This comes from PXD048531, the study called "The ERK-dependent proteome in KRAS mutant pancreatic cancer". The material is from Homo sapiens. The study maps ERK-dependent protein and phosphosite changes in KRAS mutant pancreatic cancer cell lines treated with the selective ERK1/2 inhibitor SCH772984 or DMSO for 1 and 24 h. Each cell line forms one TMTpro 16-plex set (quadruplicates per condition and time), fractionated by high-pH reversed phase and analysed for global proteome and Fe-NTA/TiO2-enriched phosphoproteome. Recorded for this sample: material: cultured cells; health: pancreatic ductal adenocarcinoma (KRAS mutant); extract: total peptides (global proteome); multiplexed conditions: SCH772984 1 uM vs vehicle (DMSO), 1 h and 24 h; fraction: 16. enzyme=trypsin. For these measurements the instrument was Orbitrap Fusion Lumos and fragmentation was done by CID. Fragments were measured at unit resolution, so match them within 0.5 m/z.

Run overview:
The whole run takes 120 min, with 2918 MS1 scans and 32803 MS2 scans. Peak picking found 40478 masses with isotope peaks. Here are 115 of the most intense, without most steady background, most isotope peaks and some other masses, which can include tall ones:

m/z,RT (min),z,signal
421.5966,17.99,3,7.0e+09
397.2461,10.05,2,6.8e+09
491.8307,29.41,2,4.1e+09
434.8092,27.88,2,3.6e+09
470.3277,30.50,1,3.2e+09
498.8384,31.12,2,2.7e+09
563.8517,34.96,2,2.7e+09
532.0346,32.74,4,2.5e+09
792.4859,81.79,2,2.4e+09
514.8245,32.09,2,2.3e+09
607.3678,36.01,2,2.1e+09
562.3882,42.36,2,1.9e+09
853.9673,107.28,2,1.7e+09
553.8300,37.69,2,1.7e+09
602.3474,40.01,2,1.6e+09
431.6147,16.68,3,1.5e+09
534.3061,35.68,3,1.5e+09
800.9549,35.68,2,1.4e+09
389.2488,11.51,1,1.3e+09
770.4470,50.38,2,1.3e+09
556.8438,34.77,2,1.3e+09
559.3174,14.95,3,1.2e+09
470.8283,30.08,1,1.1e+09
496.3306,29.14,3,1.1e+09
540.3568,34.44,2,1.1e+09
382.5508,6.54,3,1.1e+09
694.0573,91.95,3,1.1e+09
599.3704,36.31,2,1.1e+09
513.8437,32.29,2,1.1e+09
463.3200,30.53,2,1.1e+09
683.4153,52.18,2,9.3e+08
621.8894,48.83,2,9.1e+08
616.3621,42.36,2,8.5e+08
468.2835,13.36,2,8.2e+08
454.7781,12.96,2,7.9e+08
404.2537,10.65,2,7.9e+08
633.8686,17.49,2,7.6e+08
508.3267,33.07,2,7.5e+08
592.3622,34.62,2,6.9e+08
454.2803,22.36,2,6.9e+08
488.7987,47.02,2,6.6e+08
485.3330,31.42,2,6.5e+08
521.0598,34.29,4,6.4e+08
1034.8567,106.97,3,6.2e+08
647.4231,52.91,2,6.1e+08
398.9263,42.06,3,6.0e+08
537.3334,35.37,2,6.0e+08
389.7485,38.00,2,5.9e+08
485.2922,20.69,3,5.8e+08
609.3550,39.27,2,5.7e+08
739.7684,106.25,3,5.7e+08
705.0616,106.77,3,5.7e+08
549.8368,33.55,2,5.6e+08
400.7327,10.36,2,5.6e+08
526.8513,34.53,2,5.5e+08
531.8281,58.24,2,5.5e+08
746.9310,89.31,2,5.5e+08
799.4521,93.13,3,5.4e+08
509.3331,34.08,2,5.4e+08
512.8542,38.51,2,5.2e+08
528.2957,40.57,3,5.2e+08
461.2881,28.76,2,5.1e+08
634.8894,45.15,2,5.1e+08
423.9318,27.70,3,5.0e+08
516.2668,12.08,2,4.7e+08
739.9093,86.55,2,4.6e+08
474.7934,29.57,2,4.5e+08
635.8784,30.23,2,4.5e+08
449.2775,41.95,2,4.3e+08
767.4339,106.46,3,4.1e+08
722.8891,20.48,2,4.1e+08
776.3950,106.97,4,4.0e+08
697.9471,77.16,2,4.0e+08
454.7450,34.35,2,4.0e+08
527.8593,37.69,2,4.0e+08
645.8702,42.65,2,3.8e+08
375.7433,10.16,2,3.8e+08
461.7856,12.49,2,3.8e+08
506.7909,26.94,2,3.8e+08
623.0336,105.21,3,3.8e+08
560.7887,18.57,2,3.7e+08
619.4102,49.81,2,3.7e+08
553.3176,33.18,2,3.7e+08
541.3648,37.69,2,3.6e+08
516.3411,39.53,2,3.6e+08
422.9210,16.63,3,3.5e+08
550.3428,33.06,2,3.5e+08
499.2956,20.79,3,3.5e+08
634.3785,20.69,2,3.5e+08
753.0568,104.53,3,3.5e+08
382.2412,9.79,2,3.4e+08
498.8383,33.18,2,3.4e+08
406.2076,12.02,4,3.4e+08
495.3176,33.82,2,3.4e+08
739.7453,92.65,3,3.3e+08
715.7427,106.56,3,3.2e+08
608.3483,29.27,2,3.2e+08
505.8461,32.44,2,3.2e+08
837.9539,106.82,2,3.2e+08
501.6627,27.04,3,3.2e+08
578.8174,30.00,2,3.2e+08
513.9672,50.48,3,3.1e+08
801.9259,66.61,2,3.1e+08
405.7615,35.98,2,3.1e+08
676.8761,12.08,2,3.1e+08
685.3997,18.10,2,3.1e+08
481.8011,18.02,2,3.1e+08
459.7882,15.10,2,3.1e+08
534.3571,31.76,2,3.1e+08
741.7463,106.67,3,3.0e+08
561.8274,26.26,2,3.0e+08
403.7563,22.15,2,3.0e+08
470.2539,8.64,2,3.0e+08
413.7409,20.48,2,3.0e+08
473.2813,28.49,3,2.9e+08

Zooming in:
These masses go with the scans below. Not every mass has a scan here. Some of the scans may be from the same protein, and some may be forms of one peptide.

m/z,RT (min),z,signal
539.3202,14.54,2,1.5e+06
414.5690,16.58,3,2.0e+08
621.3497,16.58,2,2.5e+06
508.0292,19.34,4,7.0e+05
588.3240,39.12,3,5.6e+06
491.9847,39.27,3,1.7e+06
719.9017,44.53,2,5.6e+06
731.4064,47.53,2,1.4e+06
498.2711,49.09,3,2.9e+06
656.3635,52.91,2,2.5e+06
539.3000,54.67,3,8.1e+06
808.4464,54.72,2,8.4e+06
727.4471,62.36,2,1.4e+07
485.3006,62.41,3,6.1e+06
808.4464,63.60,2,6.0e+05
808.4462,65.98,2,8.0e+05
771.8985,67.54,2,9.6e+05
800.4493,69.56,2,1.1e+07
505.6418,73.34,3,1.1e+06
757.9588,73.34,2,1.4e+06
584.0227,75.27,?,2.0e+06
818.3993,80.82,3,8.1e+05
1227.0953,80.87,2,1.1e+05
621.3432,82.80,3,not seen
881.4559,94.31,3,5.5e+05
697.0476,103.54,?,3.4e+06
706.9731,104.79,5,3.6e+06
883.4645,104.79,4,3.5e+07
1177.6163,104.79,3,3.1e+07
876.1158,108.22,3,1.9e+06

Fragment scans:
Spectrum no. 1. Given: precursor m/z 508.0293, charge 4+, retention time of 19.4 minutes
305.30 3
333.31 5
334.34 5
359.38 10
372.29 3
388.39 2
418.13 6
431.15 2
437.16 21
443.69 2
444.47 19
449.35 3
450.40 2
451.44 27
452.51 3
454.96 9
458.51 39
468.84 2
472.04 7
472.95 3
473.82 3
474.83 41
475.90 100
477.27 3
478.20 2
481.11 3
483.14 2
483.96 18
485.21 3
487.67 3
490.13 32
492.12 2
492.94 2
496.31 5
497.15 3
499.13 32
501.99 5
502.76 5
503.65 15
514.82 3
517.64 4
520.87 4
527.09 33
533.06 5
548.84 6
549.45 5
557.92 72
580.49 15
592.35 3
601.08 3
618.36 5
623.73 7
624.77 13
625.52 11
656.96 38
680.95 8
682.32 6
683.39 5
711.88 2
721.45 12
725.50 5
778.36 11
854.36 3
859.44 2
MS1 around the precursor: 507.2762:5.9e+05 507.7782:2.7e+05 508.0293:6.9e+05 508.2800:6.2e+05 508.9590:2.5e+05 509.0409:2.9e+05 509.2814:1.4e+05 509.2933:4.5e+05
Labelled peaks: b6²⁺ (458.51); b10²⁺ (656.96); b12³⁺ (527.09); y1 (451.44); y9³⁺ (437.16); y2 (580.49); b4 (721.45); b5 (778.36); y3²⁺ (359.38); y1 13C (452.51); b3 (592.35)
Plausible peptides:
#1 [TMTpro]-SLSEGHPTAQHEK[TMTpro] (confident)
Source protein: Very long-chain specific acyl-CoA dehydrogenase, mitochondrial (ACADVL, P49748)

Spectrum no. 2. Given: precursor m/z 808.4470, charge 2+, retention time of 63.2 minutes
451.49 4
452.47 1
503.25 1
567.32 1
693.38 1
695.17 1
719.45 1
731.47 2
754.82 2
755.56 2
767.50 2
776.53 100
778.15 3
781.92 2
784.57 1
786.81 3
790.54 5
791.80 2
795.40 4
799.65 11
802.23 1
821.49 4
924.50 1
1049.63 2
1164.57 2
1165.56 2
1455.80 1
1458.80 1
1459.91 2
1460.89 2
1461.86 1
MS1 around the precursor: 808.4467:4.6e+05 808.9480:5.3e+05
Labelled peaks: precursor-H2O²⁺ (799.65); b4 (795.40); y1 (451.49); y4 (821.49); a4 (767.50); b7 (1165.56); y6 (1049.63); b2 (567.32); y1 13C (452.47)
Plausible peptides:
#1 [TMTpro]-M[Oxidation]DLDEQLK[TMTpro] (probable)
Source protein: Transcription elongation factor SPT5 (SUPT5H, O00267)

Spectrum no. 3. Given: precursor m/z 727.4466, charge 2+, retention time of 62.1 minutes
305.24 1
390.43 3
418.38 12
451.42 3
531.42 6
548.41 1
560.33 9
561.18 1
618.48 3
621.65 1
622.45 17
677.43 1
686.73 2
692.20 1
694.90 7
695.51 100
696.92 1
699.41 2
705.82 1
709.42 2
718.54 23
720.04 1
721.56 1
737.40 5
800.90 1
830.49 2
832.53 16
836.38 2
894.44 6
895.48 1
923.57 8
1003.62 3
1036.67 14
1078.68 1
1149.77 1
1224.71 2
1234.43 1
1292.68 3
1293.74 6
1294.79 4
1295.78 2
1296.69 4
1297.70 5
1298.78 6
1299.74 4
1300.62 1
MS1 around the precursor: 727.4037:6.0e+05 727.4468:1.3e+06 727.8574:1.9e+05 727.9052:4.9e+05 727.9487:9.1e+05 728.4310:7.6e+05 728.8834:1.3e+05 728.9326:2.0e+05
Labelled peaks: precursor-H2O²⁺ (718.54); y3 (622.45); b5 (832.53); y7 (1036.67); b1 (418.38); y6 (923.57); b2 (531.42); y4 (737.40); a1 (390.43); y1 (451.42); b3 (618.48); b7 (1003.62); y5 (836.38); b4-H2O (699.41)
Plausible peptides:
#1 [TMTpro]-ILSVDGNK[TMTpro] (confident)
Source protein: Transcription elongation factor SPT5 (SUPT5H, O00267)

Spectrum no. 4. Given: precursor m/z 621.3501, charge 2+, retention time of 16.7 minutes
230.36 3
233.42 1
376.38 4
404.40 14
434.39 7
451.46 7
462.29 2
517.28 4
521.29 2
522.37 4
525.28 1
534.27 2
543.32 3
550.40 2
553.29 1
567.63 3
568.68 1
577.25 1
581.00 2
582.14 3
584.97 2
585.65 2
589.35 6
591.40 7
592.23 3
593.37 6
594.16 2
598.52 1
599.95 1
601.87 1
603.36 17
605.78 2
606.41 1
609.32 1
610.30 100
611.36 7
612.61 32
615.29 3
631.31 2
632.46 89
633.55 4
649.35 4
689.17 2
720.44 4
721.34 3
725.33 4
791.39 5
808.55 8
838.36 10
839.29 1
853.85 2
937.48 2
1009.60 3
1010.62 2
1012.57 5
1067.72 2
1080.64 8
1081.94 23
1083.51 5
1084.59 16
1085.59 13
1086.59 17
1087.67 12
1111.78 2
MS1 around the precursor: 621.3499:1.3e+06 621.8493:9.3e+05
Labelled peaks: y6 (610.30); b3 (632.46); precursor-H2O²⁺ (612.61); b1 (404.40); y8 (838.36); y6 13C (611.36); y6-NH3 (593.37); b2 (517.28); b3 13C (633.55); a1 (376.38); y7 (725.33); y8 13C (839.29)
Plausible peptides:
#1 [TMTpro]-VIDGPHSGR (confident)
Source protein: Transcription elongation factor SPT5 (SUPT5H, O00267)

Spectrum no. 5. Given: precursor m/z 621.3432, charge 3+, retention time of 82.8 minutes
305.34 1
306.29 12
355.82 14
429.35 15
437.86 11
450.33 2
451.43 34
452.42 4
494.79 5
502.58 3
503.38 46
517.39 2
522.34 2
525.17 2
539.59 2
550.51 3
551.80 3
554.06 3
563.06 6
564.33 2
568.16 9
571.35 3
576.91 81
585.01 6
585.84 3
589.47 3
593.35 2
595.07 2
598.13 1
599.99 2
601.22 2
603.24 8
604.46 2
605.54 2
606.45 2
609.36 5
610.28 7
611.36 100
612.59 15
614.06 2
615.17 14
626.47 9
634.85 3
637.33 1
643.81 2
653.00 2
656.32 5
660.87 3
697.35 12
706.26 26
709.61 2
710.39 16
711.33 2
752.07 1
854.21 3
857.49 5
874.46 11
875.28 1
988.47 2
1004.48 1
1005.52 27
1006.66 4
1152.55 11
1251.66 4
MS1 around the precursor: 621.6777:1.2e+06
Labelled peaks: y2 (611.36); b8²⁺ (576.91); b7²⁺ (503.38); y1 (451.43); b7 (1005.52); b10²⁺ (706.26); y3 (710.39); y3²⁺ (355.82); y2²⁺ (306.29); b10-H2O²⁺ (697.35); b6 (874.46); b6²⁺ (437.86); b8 (1152.55); b9²⁺ (626.47); y4 (857.49); b7 13C (1006.66); b9 (1251.66); y1 13C (452.42); y7²⁺ (551.80); y2-H2O (593.35); y3 13C (711.33); b2 (517.39); b6 13C (875.28)
Plausible peptides:
#1 [TMTpro]-LVENGGMFVC[Carbamidomethyl]K[TMTpro] (confident)
Source protein: Transcription elongation factor SPT5 (SUPT5H, O00267)

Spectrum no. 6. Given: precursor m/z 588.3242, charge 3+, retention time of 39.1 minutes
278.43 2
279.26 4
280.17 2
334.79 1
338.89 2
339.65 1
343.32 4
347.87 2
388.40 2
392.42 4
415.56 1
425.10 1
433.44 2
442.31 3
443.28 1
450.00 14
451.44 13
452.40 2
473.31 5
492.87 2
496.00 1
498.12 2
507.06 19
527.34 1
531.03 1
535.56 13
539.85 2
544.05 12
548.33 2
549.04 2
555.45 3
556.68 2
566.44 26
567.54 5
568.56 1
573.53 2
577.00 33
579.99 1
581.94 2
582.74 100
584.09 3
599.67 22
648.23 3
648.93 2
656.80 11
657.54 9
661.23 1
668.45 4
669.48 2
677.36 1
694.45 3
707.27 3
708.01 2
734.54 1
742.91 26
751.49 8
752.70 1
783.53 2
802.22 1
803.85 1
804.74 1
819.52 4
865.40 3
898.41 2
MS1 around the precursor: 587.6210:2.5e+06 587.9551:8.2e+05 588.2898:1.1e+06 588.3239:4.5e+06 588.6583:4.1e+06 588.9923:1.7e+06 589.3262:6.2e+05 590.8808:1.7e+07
Labelled peaks: precursor-H2O³⁺ (582.74); y2 (566.44); b8²⁺ (599.67); b6²⁺ (507.06); b5²⁺ (450.00); b7²⁺ (535.56); y1 (451.44); b9²⁺ (656.80); y4 (751.49); y2 13C (567.54); b4²⁺ (392.42); b3 (668.45); b1 (442.31); y5 (865.40); b2 (555.45); y3 (694.45); y1 13C (452.40); b3 13C (669.48)
Plausible peptides:
#1 [TMTpro]-HLLDDNGQDK[TMTpro] (confident)
Source protein: Calpastatin (CAST, P20810)

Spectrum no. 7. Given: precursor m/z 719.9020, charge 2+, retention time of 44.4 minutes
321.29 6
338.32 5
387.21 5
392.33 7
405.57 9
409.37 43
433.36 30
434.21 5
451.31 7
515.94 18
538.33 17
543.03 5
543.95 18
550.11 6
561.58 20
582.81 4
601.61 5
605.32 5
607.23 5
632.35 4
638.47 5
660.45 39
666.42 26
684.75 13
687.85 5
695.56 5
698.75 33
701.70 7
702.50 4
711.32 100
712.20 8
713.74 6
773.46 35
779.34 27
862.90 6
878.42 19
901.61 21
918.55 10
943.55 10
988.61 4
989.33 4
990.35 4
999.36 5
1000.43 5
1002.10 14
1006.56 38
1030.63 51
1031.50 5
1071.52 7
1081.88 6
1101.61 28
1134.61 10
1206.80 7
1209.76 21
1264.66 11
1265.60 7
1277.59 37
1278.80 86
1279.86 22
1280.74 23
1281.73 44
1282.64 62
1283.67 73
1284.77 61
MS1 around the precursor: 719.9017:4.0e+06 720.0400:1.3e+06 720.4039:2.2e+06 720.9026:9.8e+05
Labelled peaks: precursor-H2O²⁺ (711.32); b6 (1030.63); y3 (409.37); b3 (660.45); y8 (1006.56); b4 (773.46); b1 (433.36); b7 (1101.61); y6 (779.34); y5 (666.42); b5 (901.61); b2 (561.58); y7 (878.42); y4 (538.33); b8 (1264.66); a1 (405.57); y3-NH3 (392.33); b8 13C (1265.60); y2-NH3 (321.29); b6 13C (1031.50); b1 13C (434.21); y2 (338.32); a3 (632.35); y8-H2O (988.61)
Plausible peptides:
#1 [TMTpro]-QQVLQEAYR (confident)
Source protein: Arsenite methyltransferase (AS3MT, Q9HBK9)

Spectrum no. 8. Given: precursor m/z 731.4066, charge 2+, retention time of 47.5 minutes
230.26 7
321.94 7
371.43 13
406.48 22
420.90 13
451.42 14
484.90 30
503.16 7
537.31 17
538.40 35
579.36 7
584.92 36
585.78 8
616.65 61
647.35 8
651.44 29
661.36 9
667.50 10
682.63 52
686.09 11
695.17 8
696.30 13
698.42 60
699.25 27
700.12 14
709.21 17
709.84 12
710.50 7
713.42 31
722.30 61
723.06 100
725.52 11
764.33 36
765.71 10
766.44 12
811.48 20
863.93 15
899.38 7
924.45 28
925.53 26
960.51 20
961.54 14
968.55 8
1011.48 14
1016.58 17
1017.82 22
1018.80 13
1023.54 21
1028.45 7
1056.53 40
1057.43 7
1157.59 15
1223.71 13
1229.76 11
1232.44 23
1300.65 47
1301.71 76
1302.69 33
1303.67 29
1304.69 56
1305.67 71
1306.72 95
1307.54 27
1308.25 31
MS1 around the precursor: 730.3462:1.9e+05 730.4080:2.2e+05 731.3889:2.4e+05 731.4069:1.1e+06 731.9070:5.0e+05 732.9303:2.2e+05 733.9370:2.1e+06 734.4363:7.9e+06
Labelled peaks: precursor-H2O²⁺ (722.30); y3 (698.42); y6 (1056.53); b4 (764.33); y2 (538.40); b3 (651.44); b5 (924.45); y3 13C (699.25); y5 (925.53); y4²⁺ or b1 (406.48); y4 (811.48); b2 (537.31); b6 (1011.48); y1 (451.42); y6 13C (1057.43)
Plausible peptides:
#1 [TMTpro]-TMNLC[Carbamidomethyl]SK[TMTpro] (confident)
Source protein: AN1-type zinc finger protein 3 (ZFAND3, Q9H8U3)

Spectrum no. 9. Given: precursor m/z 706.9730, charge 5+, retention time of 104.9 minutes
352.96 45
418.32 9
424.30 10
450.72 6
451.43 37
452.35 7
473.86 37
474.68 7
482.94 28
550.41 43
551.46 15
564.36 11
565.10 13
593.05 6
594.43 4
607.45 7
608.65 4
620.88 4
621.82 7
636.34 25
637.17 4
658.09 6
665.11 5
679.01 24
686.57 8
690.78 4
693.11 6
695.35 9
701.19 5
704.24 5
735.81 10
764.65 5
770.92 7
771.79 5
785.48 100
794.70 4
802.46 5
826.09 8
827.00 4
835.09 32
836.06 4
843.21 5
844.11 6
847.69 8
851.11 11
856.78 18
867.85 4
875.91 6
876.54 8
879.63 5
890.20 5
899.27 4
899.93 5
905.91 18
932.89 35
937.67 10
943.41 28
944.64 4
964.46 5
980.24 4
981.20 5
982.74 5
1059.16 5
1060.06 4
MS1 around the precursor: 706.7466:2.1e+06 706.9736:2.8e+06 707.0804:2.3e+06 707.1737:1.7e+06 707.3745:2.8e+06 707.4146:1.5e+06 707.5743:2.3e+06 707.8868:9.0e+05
Labelled peaks: y4²⁺ (352.96); y2 (550.41); y1 (451.43); b7²⁺ (482.94); y2 13C (551.46); b8²⁺ (564.36); y4-H2O (686.57); y1 13C (452.35); y3 (607.45); b7 (964.46); y15²⁺ (980.24)
Plausible peptides:
#1 [TMTpro]-SSVGETVYGGSDELSDDITQQQLLPGVK[TMTpro] (probable)
Source protein: Transcription elongation factor SPT5 (SUPT5H, O00267)

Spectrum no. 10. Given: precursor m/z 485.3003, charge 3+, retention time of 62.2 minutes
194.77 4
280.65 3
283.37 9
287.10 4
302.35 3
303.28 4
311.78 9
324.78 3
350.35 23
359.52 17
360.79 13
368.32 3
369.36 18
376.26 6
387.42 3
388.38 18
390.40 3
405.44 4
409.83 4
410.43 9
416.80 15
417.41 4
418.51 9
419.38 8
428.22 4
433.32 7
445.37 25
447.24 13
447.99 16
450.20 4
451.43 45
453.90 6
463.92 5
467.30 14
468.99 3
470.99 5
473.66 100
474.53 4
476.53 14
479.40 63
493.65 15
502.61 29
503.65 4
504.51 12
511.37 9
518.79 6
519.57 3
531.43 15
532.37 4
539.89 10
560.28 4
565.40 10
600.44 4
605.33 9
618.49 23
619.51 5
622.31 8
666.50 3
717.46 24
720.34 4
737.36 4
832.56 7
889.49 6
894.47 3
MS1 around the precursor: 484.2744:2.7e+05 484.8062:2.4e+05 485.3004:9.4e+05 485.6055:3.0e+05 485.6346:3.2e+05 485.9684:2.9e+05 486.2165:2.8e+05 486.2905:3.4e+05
The same neutral mass as scan 3, at another charge and at about the same time. Shared peaks include that scan's b2, b3, b5, y1 and y3.
Labelled peaks: precursor-H2O³⁺ (479.40); y1 (451.43); b7²⁺ (502.61); b6²⁺ (445.37); b4 (717.46); b3 (618.49); b4-H2O²⁺ (350.35); y4²⁺ (369.36); b4²⁺ (359.52); b5²⁺ (416.80); b2 (531.43); y2 (565.40); y2²⁺ (283.37); y3²⁺ (311.78); y3 (622.31); y1-H2O (433.32); b5 (832.56); b6 (889.49); y7²⁺ (518.79); b3 13C (619.51); b3-H2O (600.44); b2 13C (532.37); a1 (390.40)
Plausible peptides:
#1 [TMTpro]-ILSVDGNK[TMTpro] (confident)
Source protein: Transcription elongation factor SPT5 (SUPT5H, O00267)

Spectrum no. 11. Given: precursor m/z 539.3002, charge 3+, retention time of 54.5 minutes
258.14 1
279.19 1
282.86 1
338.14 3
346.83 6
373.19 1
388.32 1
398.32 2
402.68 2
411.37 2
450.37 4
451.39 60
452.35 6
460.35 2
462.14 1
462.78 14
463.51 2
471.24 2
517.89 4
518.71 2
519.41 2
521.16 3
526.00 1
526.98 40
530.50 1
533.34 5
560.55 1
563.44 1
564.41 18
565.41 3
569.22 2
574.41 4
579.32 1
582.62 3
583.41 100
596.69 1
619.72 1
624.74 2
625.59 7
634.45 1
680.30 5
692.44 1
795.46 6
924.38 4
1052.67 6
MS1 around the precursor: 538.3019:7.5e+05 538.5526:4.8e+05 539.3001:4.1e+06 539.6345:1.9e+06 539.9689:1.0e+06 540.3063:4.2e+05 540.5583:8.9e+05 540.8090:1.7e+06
Labelled peaks: y1 (451.39); b6²⁺ (526.98); y2 (564.41); b5²⁺ (462.78); b4 (795.46); b6 (1052.67); y3²⁺ (346.83); b3 (680.30); b5 (924.38); b6-H2O²⁺ (517.89); y2 13C (565.41); b4²⁺ (398.32)
Plausible peptides:
#1 [TMTpro]-M[Oxidation]DLDEQLK[TMTpro] (confident)
Source protein: Transcription elongation factor SPT5 (SUPT5H, O00267)

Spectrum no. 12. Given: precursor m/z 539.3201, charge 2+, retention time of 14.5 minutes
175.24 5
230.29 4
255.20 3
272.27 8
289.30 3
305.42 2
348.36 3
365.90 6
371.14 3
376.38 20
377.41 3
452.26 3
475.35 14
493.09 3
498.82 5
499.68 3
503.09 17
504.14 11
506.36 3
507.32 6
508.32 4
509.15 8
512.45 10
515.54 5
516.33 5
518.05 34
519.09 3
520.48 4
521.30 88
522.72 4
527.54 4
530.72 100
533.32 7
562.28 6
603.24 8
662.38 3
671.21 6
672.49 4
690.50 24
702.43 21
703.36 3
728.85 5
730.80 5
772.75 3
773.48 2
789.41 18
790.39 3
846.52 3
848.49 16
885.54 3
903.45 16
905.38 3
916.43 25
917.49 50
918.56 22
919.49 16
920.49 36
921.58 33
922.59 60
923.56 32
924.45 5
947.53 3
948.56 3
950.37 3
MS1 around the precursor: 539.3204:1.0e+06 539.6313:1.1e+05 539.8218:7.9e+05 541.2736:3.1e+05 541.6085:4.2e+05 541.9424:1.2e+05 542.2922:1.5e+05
Labelled peaks: precursor-H2O²⁺ (530.72); b4 (690.50); y6 (702.43); b1 (376.38); b5 (789.41); b6 (903.45); b2 (475.35); y2-NH3 (272.27); y5 (603.24); b3 (562.28); y4 (516.33); y1 (175.24); b4-H2O (672.49); y3-NH3 (371.14); b5 13C (790.39); a1 (348.36); y6 13C (703.36); y2 (289.30); b1 13C (377.41); b6-H2O (885.54)
Plausible peptides:
#1 [TMTpro]-AVSQVNR (probable)
Source protein: FGGY carbohydrate kinase domain-containing protein (FGGY, Q96C11)

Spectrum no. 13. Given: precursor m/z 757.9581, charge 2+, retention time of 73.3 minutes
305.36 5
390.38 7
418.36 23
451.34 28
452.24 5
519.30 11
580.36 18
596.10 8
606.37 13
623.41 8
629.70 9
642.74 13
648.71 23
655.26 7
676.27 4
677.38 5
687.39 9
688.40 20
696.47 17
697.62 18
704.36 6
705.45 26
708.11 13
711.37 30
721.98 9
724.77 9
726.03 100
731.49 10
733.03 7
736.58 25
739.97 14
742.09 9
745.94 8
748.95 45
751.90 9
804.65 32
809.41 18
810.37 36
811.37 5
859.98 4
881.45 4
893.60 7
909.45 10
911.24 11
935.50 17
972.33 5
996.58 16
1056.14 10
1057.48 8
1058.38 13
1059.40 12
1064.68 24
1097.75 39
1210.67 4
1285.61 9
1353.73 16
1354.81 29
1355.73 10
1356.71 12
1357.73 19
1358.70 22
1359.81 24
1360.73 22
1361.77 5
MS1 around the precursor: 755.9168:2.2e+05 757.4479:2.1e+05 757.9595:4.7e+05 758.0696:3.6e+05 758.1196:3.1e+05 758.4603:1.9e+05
Labelled peaks: precursor-H2O²⁺ (748.95); y7 (1097.75); y4 (810.37); b5 (804.65); y3 (711.37); y1 (451.34); b4 (705.45); b7 (1064.68); b1 (418.36); y2 (580.36); b6 (935.50); y6 (996.58); b3 (606.37); b2 (519.30); y5 (909.45); b4-H2O (687.39); a1 (390.38); y4 13C (811.37); a4 (677.38); y1 13C (452.24)
Plausible peptides:
#1 [TMTpro]-LTSVVMEK[TMTpro] (confident)
Source protein: Cell division cycle protein 16 homolog (CDC16, Q13042)

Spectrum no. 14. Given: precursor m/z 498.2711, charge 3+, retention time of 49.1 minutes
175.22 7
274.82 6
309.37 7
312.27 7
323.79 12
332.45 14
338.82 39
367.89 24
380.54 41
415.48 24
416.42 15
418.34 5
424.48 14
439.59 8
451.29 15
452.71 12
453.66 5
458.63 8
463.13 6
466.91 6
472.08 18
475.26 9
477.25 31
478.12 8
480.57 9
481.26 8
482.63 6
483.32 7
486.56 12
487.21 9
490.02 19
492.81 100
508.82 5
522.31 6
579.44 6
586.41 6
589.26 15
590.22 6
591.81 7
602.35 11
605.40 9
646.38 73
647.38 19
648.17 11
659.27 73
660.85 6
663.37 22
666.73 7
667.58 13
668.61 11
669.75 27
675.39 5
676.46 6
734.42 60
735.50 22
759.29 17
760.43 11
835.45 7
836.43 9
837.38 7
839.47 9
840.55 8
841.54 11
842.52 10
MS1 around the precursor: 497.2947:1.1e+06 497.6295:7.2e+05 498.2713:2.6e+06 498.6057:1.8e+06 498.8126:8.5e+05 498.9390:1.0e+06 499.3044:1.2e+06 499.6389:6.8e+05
Labelled peaks: y5 (646.38); b4 (734.42); y6²⁺ (380.54); b2 (477.25); b5-H2O²⁺ or y7²⁺ (415.48); b4 13C (735.50); b3 (663.37); y5 13C (647.38); y6 (759.29); y4 (589.26); b5²⁺ (424.48); b6²⁺ (452.71); y5²⁺ (323.79); y6 13C (760.43); y3 (475.26); b2 13C (478.12); y1 (175.22); y2 (312.27); y4 13C (590.22); y8²⁺ (508.82)
Plausible peptides:
#1 [TMTpro]-TAWALGNYHR (confident)
Source protein: Leukocyte receptor cluster member 8 (LENG8, Q96PV6)

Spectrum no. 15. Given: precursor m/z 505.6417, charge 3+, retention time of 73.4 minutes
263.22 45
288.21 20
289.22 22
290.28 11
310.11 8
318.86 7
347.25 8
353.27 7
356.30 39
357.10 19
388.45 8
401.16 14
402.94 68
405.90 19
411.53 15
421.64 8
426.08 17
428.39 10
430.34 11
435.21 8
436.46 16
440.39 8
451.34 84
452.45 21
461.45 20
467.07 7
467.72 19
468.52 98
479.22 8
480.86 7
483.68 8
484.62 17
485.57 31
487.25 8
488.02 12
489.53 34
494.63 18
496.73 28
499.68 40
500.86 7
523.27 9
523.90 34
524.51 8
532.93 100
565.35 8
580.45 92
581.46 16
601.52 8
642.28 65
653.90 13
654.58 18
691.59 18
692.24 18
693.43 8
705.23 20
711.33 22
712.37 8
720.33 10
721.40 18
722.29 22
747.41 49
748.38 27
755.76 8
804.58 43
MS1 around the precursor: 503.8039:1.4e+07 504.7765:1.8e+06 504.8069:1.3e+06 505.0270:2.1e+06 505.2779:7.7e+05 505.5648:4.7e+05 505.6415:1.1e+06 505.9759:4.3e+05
The same neutral mass as scan 13, in a different charge state and at about the same time. Shared peaks include that scan's b5, y1, y2 and y3.
Labelled peaks: b7²⁺ (532.93); b6²⁺ (468.52); y2 (580.45); y1 (451.34); b5²⁺ (402.94); b5 (804.58); precursor-H2O³⁺ (499.68); y3²⁺ (356.30); b7-H2O²⁺ (523.90); y3 (711.33); y1 13C (452.45); y4²⁺ (405.90); y2 13C (581.46); y3 13C (712.37); b4²⁺ (353.27)
Plausible peptides:
#1 [TMTpro]-LTSVVMEK[TMTpro] (probable)
Source protein: Cell division cycle protein 16 homolog (CDC16, Q13042)

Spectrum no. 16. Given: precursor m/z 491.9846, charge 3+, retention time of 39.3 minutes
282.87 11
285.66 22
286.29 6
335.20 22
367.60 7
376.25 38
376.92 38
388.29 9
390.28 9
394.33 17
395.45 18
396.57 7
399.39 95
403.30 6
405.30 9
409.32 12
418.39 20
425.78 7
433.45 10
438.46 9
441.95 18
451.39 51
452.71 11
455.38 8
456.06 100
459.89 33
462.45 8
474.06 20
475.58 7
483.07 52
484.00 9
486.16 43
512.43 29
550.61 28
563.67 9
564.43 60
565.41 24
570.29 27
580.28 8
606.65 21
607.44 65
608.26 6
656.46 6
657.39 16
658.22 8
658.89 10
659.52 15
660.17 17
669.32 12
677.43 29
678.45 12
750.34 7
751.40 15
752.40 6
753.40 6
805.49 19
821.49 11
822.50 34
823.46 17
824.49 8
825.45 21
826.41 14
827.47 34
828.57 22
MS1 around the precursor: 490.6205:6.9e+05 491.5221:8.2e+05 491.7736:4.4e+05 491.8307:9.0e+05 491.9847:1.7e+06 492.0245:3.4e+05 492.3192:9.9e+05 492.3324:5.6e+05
Labelled peaks: b5²⁺ (456.06); b4²⁺ (399.39); y2 (564.43); y1 (451.39); precursor-H2O³⁺ (486.16); y3 (677.43); b6²⁺ (512.43); b2 (570.29); y2 13C (565.41); b2²⁺ (285.66); b3²⁺ (335.20); y4 (805.49); y3 13C (678.45); b3 (669.32); y5²⁺ (452.71); y2²⁺ (282.87); a1 (405.30); y4²⁺ (403.30)
Plausible peptides:
#1 [TMTpro]-QHVQILK[TMTpro] (probable)
Source protein: Tripartite motif-containing protein 59 (TRIM59, Q8IWR1) (or a close relative)

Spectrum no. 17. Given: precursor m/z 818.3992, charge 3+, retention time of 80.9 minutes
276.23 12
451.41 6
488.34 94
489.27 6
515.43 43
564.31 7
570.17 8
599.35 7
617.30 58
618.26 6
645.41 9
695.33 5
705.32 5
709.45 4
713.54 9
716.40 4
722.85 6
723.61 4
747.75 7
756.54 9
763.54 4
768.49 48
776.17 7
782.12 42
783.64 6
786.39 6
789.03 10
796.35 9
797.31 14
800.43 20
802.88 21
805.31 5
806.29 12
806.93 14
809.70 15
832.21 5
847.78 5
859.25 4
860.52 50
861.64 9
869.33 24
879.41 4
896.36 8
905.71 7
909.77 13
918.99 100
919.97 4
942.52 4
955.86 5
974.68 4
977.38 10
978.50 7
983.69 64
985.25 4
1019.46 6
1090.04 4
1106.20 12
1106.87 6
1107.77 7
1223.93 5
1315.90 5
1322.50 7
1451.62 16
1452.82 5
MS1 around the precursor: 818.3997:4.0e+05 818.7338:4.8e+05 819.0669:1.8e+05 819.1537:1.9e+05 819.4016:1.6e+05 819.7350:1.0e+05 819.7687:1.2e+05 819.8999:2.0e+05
Labelled peaks: b14²⁺ (918.99); y4 (488.34); b15²⁺ (983.69); y5 (617.30); b5 or b13-H2O²⁺ (860.52); b11²⁺ (768.49); b2 (515.43); b13²⁺ (869.33); b12-H2O²⁺ (802.88); y14²⁺ (797.31); y2 (276.23); b4 (713.54); y5-H2O (599.35); y5 13C (618.26); y4 13C (489.27); y9 (1019.46); b15-H2O²⁺ (974.68); y6 (716.40)
Plausible peptides:
#1 [TMTpro]-PLPTFPTSEC[Carbamidomethyl]TSDVEPDTR (probable)
Source protein: ATP-dependent RNA helicase DDX54 (DDX54, Q8TDD1)

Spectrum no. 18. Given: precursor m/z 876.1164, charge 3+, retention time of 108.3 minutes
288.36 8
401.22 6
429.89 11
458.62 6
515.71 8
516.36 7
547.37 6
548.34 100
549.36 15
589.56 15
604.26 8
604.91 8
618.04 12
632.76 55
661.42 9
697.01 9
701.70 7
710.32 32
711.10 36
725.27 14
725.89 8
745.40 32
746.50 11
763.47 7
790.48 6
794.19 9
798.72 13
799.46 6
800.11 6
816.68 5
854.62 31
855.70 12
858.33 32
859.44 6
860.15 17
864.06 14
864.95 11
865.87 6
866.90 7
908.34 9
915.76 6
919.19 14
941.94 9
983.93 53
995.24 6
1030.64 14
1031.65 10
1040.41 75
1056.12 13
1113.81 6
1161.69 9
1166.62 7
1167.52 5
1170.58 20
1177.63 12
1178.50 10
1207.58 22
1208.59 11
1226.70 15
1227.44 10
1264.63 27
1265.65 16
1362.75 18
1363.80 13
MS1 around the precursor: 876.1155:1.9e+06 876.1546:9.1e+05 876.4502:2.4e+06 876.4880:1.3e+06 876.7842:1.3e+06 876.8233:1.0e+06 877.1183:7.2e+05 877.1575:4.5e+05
Labelled peaks: y11²⁺ (632.76); b11²⁺ (710.32); b4 (745.40); y11 (1264.63); y10 (1207.58); b10 (1362.75); b14²⁺ (860.15); y11 13C (1265.65); b20²⁺ (1226.70); b8²⁺ (589.56); b7 (1030.64); y13²⁺ (725.27); b17²⁺ (1056.12); y14²⁺ (798.72); b10 13C (1363.80); b9²⁺ (618.04); b8 (1177.63); y10 13C (1208.59); b4 13C (746.50); b5²⁺ (429.89); b8 13C (1178.50); b7 13C (1031.65); y5-H2O (661.42); y12²⁺ (697.01); y10²⁺ (604.26); y2 (288.36); y4 (516.36); b6 (915.76); y3 (401.22); b18²⁺ (1113.81); b13²⁺ (816.68)
Plausible peptides:
#1 [TMTpro]-DVIILGDFGQGPDSNDYDILR (confident)
Source protein: Endonuclease/exonuclease/phosphatase family domain-containing protein 1 (EEPD1, Q7L9B9)

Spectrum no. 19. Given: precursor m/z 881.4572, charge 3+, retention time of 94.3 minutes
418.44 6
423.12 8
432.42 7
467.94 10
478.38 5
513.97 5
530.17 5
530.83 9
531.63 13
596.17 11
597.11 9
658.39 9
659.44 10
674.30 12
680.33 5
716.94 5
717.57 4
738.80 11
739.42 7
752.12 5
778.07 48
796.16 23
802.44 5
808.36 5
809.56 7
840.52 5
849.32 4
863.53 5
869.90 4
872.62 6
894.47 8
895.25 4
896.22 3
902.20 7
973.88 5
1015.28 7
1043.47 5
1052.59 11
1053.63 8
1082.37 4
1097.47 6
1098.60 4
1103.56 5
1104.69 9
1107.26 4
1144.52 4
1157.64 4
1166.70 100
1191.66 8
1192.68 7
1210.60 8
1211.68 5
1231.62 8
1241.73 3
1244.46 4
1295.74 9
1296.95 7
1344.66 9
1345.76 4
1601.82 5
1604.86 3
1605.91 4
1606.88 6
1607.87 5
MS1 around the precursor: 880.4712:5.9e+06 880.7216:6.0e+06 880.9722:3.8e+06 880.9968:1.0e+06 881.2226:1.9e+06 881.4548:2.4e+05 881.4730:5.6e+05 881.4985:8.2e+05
Labelled peaks: y11 (1166.70); b11²⁺ (796.16); b9²⁺ (674.30); y10 (1052.59); b10²⁺ (738.80); y12 (1295.74); b8 (1210.60); y10 13C (1053.63); b13²⁺ (902.20); b15²⁺ (1015.28); b7 (1097.47); y13²⁺ (716.94); b4 (808.36); b3 (680.33); y8 (840.52); b8 13C (1211.68); b7 13C (1098.60); b17²⁺ (1107.26); b18²⁺ (1157.64)
Plausible peptides:
#1 [TMTpro]-MEDQFAALHENPDIIIATPGR (confident)
Source protein: ATP-dependent RNA helicase DDX54 (DDX54, Q8TDD1)

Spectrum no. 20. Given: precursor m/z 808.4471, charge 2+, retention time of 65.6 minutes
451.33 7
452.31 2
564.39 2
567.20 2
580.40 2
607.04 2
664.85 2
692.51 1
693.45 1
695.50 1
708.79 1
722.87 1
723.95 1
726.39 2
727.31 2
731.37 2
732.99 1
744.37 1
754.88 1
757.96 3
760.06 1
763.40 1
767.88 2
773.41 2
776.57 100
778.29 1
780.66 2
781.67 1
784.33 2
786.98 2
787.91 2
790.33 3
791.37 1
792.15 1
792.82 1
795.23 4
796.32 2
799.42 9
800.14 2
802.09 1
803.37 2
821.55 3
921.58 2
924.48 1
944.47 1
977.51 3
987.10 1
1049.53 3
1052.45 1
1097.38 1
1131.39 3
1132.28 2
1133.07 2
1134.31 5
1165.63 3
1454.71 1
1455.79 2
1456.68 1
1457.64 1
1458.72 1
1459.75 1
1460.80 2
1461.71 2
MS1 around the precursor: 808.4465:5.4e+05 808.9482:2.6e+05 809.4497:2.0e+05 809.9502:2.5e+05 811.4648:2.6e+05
Same precursor as scan 2, but 2 min later. Shared peaks include that scan's b4, b7, y1, y4 and y6.
Labelled peaks: precursor-H2O²⁺ (799.42); y1 (451.33); b4 (795.23); y6 (1049.53); y4 (821.55); b7 (1165.63); y2 (564.39); b4 13C (796.32)
Plausible peptides:
#1 [TMTpro]-M[Oxidation]DLDEQLK[TMTpro] (probable)
Source protein: Transcription elongation factor SPT5 (SUPT5H, O00267)

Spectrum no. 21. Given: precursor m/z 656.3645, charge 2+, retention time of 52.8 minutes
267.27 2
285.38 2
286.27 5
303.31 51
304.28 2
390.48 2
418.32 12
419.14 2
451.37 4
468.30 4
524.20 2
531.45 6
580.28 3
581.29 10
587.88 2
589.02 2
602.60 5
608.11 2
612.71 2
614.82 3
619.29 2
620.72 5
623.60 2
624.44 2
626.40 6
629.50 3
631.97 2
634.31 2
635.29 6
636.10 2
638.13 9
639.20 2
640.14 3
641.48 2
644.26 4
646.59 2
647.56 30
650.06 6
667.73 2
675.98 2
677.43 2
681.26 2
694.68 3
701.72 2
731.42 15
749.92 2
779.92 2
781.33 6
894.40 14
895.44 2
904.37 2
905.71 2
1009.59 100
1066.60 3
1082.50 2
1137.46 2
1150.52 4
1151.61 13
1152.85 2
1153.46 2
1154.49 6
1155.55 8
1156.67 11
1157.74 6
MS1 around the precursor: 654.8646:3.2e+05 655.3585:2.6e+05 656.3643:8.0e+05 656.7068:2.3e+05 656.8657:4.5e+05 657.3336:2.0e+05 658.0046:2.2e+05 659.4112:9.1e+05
Labelled peaks: b6 (1009.59); y2 (303.31); precursor-H2O²⁺ (647.56); b4 (731.42); y7 or b5 (894.40); b1 or y3 (418.32); y4 (581.29); b2 (531.45); y6 (781.33); y2-NH3 (286.27); b3 (602.60); b7 (1137.46); a1 (390.48)
Plausible peptides:
#1 [TMTpro]-LIAEYDQR (confident)
Source protein: RNA polymerase II elongation factor ELL (ELL, P55199)

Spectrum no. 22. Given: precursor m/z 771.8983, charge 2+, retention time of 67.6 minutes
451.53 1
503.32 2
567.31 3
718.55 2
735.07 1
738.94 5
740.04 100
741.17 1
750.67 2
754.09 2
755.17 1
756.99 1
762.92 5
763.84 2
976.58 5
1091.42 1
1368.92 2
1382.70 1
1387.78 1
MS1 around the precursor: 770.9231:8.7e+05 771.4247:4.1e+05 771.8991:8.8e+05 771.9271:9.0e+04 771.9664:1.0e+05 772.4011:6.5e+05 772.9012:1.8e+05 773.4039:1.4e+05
Labelled peaks: precursor-H2O²⁺ (762.92); b2 (567.31); b10 (1368.92)
Plausible peptides:
#1 [TMTpro]-M[Oxidation]DGINAAFLDR (probable)
Source protein: Endonuclease/exonuclease/phosphatase family domain-containing protein 1 (EEPD1, Q7L9B9)

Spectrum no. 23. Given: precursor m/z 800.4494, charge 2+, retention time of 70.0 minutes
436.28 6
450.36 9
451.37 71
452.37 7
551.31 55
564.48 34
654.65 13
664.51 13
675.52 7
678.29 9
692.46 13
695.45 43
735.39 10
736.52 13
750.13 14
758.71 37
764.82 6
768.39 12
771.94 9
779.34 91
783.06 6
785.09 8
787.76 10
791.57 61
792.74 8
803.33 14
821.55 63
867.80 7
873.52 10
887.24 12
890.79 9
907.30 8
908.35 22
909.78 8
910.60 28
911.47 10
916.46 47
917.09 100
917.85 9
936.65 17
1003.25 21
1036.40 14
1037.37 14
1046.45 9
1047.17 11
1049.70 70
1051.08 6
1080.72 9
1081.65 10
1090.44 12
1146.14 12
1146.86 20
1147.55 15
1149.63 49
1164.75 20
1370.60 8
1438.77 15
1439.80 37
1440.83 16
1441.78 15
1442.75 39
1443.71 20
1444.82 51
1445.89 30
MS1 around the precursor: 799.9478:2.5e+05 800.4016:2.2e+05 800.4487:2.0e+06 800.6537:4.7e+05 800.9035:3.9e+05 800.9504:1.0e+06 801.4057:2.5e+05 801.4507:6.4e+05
Against scan 11, the neutral mass is about 15.99 Da lighter. Recurring here: that scan's y1 and y2. Shifted by that mass: that scan's b3 to 664.51, b4 to 779.34, b5 to 908.35, b6 to 1036.40.
Labelled peaks: b4 (779.34); y1 (451.37); y6 (1049.70); y4 (821.55); precursor-H2O²⁺ (791.57); b2 (551.31); b7 (1149.63); y2 (564.48); b5 (908.35); y7 (1164.75); y5 (936.65); b6 (1036.40); y3 (692.46); b3 (664.51); y1 13C (452.37); y3-NH3 (675.52); b1 (436.28)
Plausible peptides:
#1 [TMTpro]-MDLDEQLK[TMTpro] (confident)
Source protein: Transcription elongation factor SPT5 (SUPT5H, O00267)

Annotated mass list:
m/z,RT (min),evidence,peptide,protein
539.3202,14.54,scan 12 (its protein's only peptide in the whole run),[TMTpro]-AVSQVNR,FGGY (rests on one peptide)
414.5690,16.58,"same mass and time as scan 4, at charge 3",[TMTpro]-VIDGPHSGR,SUPT5H
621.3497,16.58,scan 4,[TMTpro]-VIDGPHSGR,SUPT5H
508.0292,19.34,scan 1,[TMTpro]-SLSEGHPTAQHEK[TMTpro],ACADVL
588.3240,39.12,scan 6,[TMTpro]-HLLDDNGQDK[TMTpro],CAST
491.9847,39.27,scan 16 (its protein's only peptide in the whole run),[TMTpro]-QHVQILK[TMTpro],TRIM59 (or a close relative) (rests on one peptide)
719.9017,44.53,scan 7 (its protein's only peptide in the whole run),[TMTpro]-QQVLQEAYR,AS3MT (rests on one peptide)
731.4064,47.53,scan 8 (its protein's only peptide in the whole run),[TMTpro]-TMNLC[Carbamidomethyl]SK[TMTpro],ZFAND3 (rests on one peptide)
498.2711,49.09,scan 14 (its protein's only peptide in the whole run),[TMTpro]-TAWALGNYHR,LENG8 (rests on one peptide)
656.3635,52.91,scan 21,[TMTpro]-LIAEYDQR,ELL
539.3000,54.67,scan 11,[TMTpro]-M[Oxidation]DLDEQLK[TMTpro],SUPT5H
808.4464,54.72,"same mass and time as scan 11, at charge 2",[TMTpro]-M[Oxidation]DLDEQLK[TMTpro],SUPT5H
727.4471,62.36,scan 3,[TMTpro]-ILSVDGNK[TMTpro],SUPT5H
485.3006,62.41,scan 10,[TMTpro]-ILSVDGNK[TMTpro],SUPT5H
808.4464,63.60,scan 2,[TMTpro]-M[Oxidation]DLDEQLK[TMTpro],SUPT5H
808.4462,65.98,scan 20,[TMTpro]-M[Oxidation]DLDEQLK[TMTpro],SUPT5H
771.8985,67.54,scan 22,[TMTpro]-M[Oxidation]DGINAAFLDR,EEPD1
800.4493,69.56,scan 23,[TMTpro]-MDLDEQLK[TMTpro],SUPT5H
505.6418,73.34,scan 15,[TMTpro]-LTSVVMEK[TMTpro],CDC16
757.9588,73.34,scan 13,[TMTpro]-LTSVVMEK[TMTpro],CDC16
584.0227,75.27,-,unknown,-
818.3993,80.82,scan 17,[TMTpro]-PLPTFPTSEC[Carbamidomethyl]TSDVEPDTR,DDX54
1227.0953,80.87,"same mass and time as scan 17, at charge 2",[TMTpro]-PLPTFPTSEC[Carbamidomethyl]TSDVEPDTR,DDX54
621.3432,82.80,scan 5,[TMTpro]-LVENGGMFVC[Carbamidomethyl]K[TMTpro],SUPT5H
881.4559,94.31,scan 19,[TMTpro]-MEDQFAALHENPDIIIATPGR,DDX54
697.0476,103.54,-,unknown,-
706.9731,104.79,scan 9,[TMTpro]-SSVGETVYGGSDELSDDITQQQLLPGVK[TMTpro],SUPT5H
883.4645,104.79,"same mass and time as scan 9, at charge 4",[TMTpro]-SSVGETVYGGSDELSDDITQQQLLPGVK[TMTpro],SUPT5H
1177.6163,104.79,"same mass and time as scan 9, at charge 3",[TMTpro]-SSVGETVYGGSDELSDDITQQQLLPGVK[TMTpro],SUPT5H
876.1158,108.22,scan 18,[TMTpro]-DVIILGDFGQGPDSNDYDILR,EEPD1

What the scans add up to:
- Scans 2, 3, 4, 5, 9, 10, 11, 20 and 23: 5 peptides of Transcription elongation factor SPT5 (SUPT5H, O00267). These scans cover residues 148-175, 440-447, 602-610, 629-639 and 1067-1074 of its 1087 residues.
- Scans 17 and 19: 2 peptides of ATP-dependent RNA helicase DDX54 (DDX54, Q8TDD1). These scans cover residues 64-82 and 206-226 of its 881 residues.
- Scans 18 and 22: 2 peptides of Endonuclease/exonuclease/phosphatase family domain-containing protein 1 (EEPD1, Q7L9B9). These scans cover residues 180-190 and 442-462 of its 569 residues.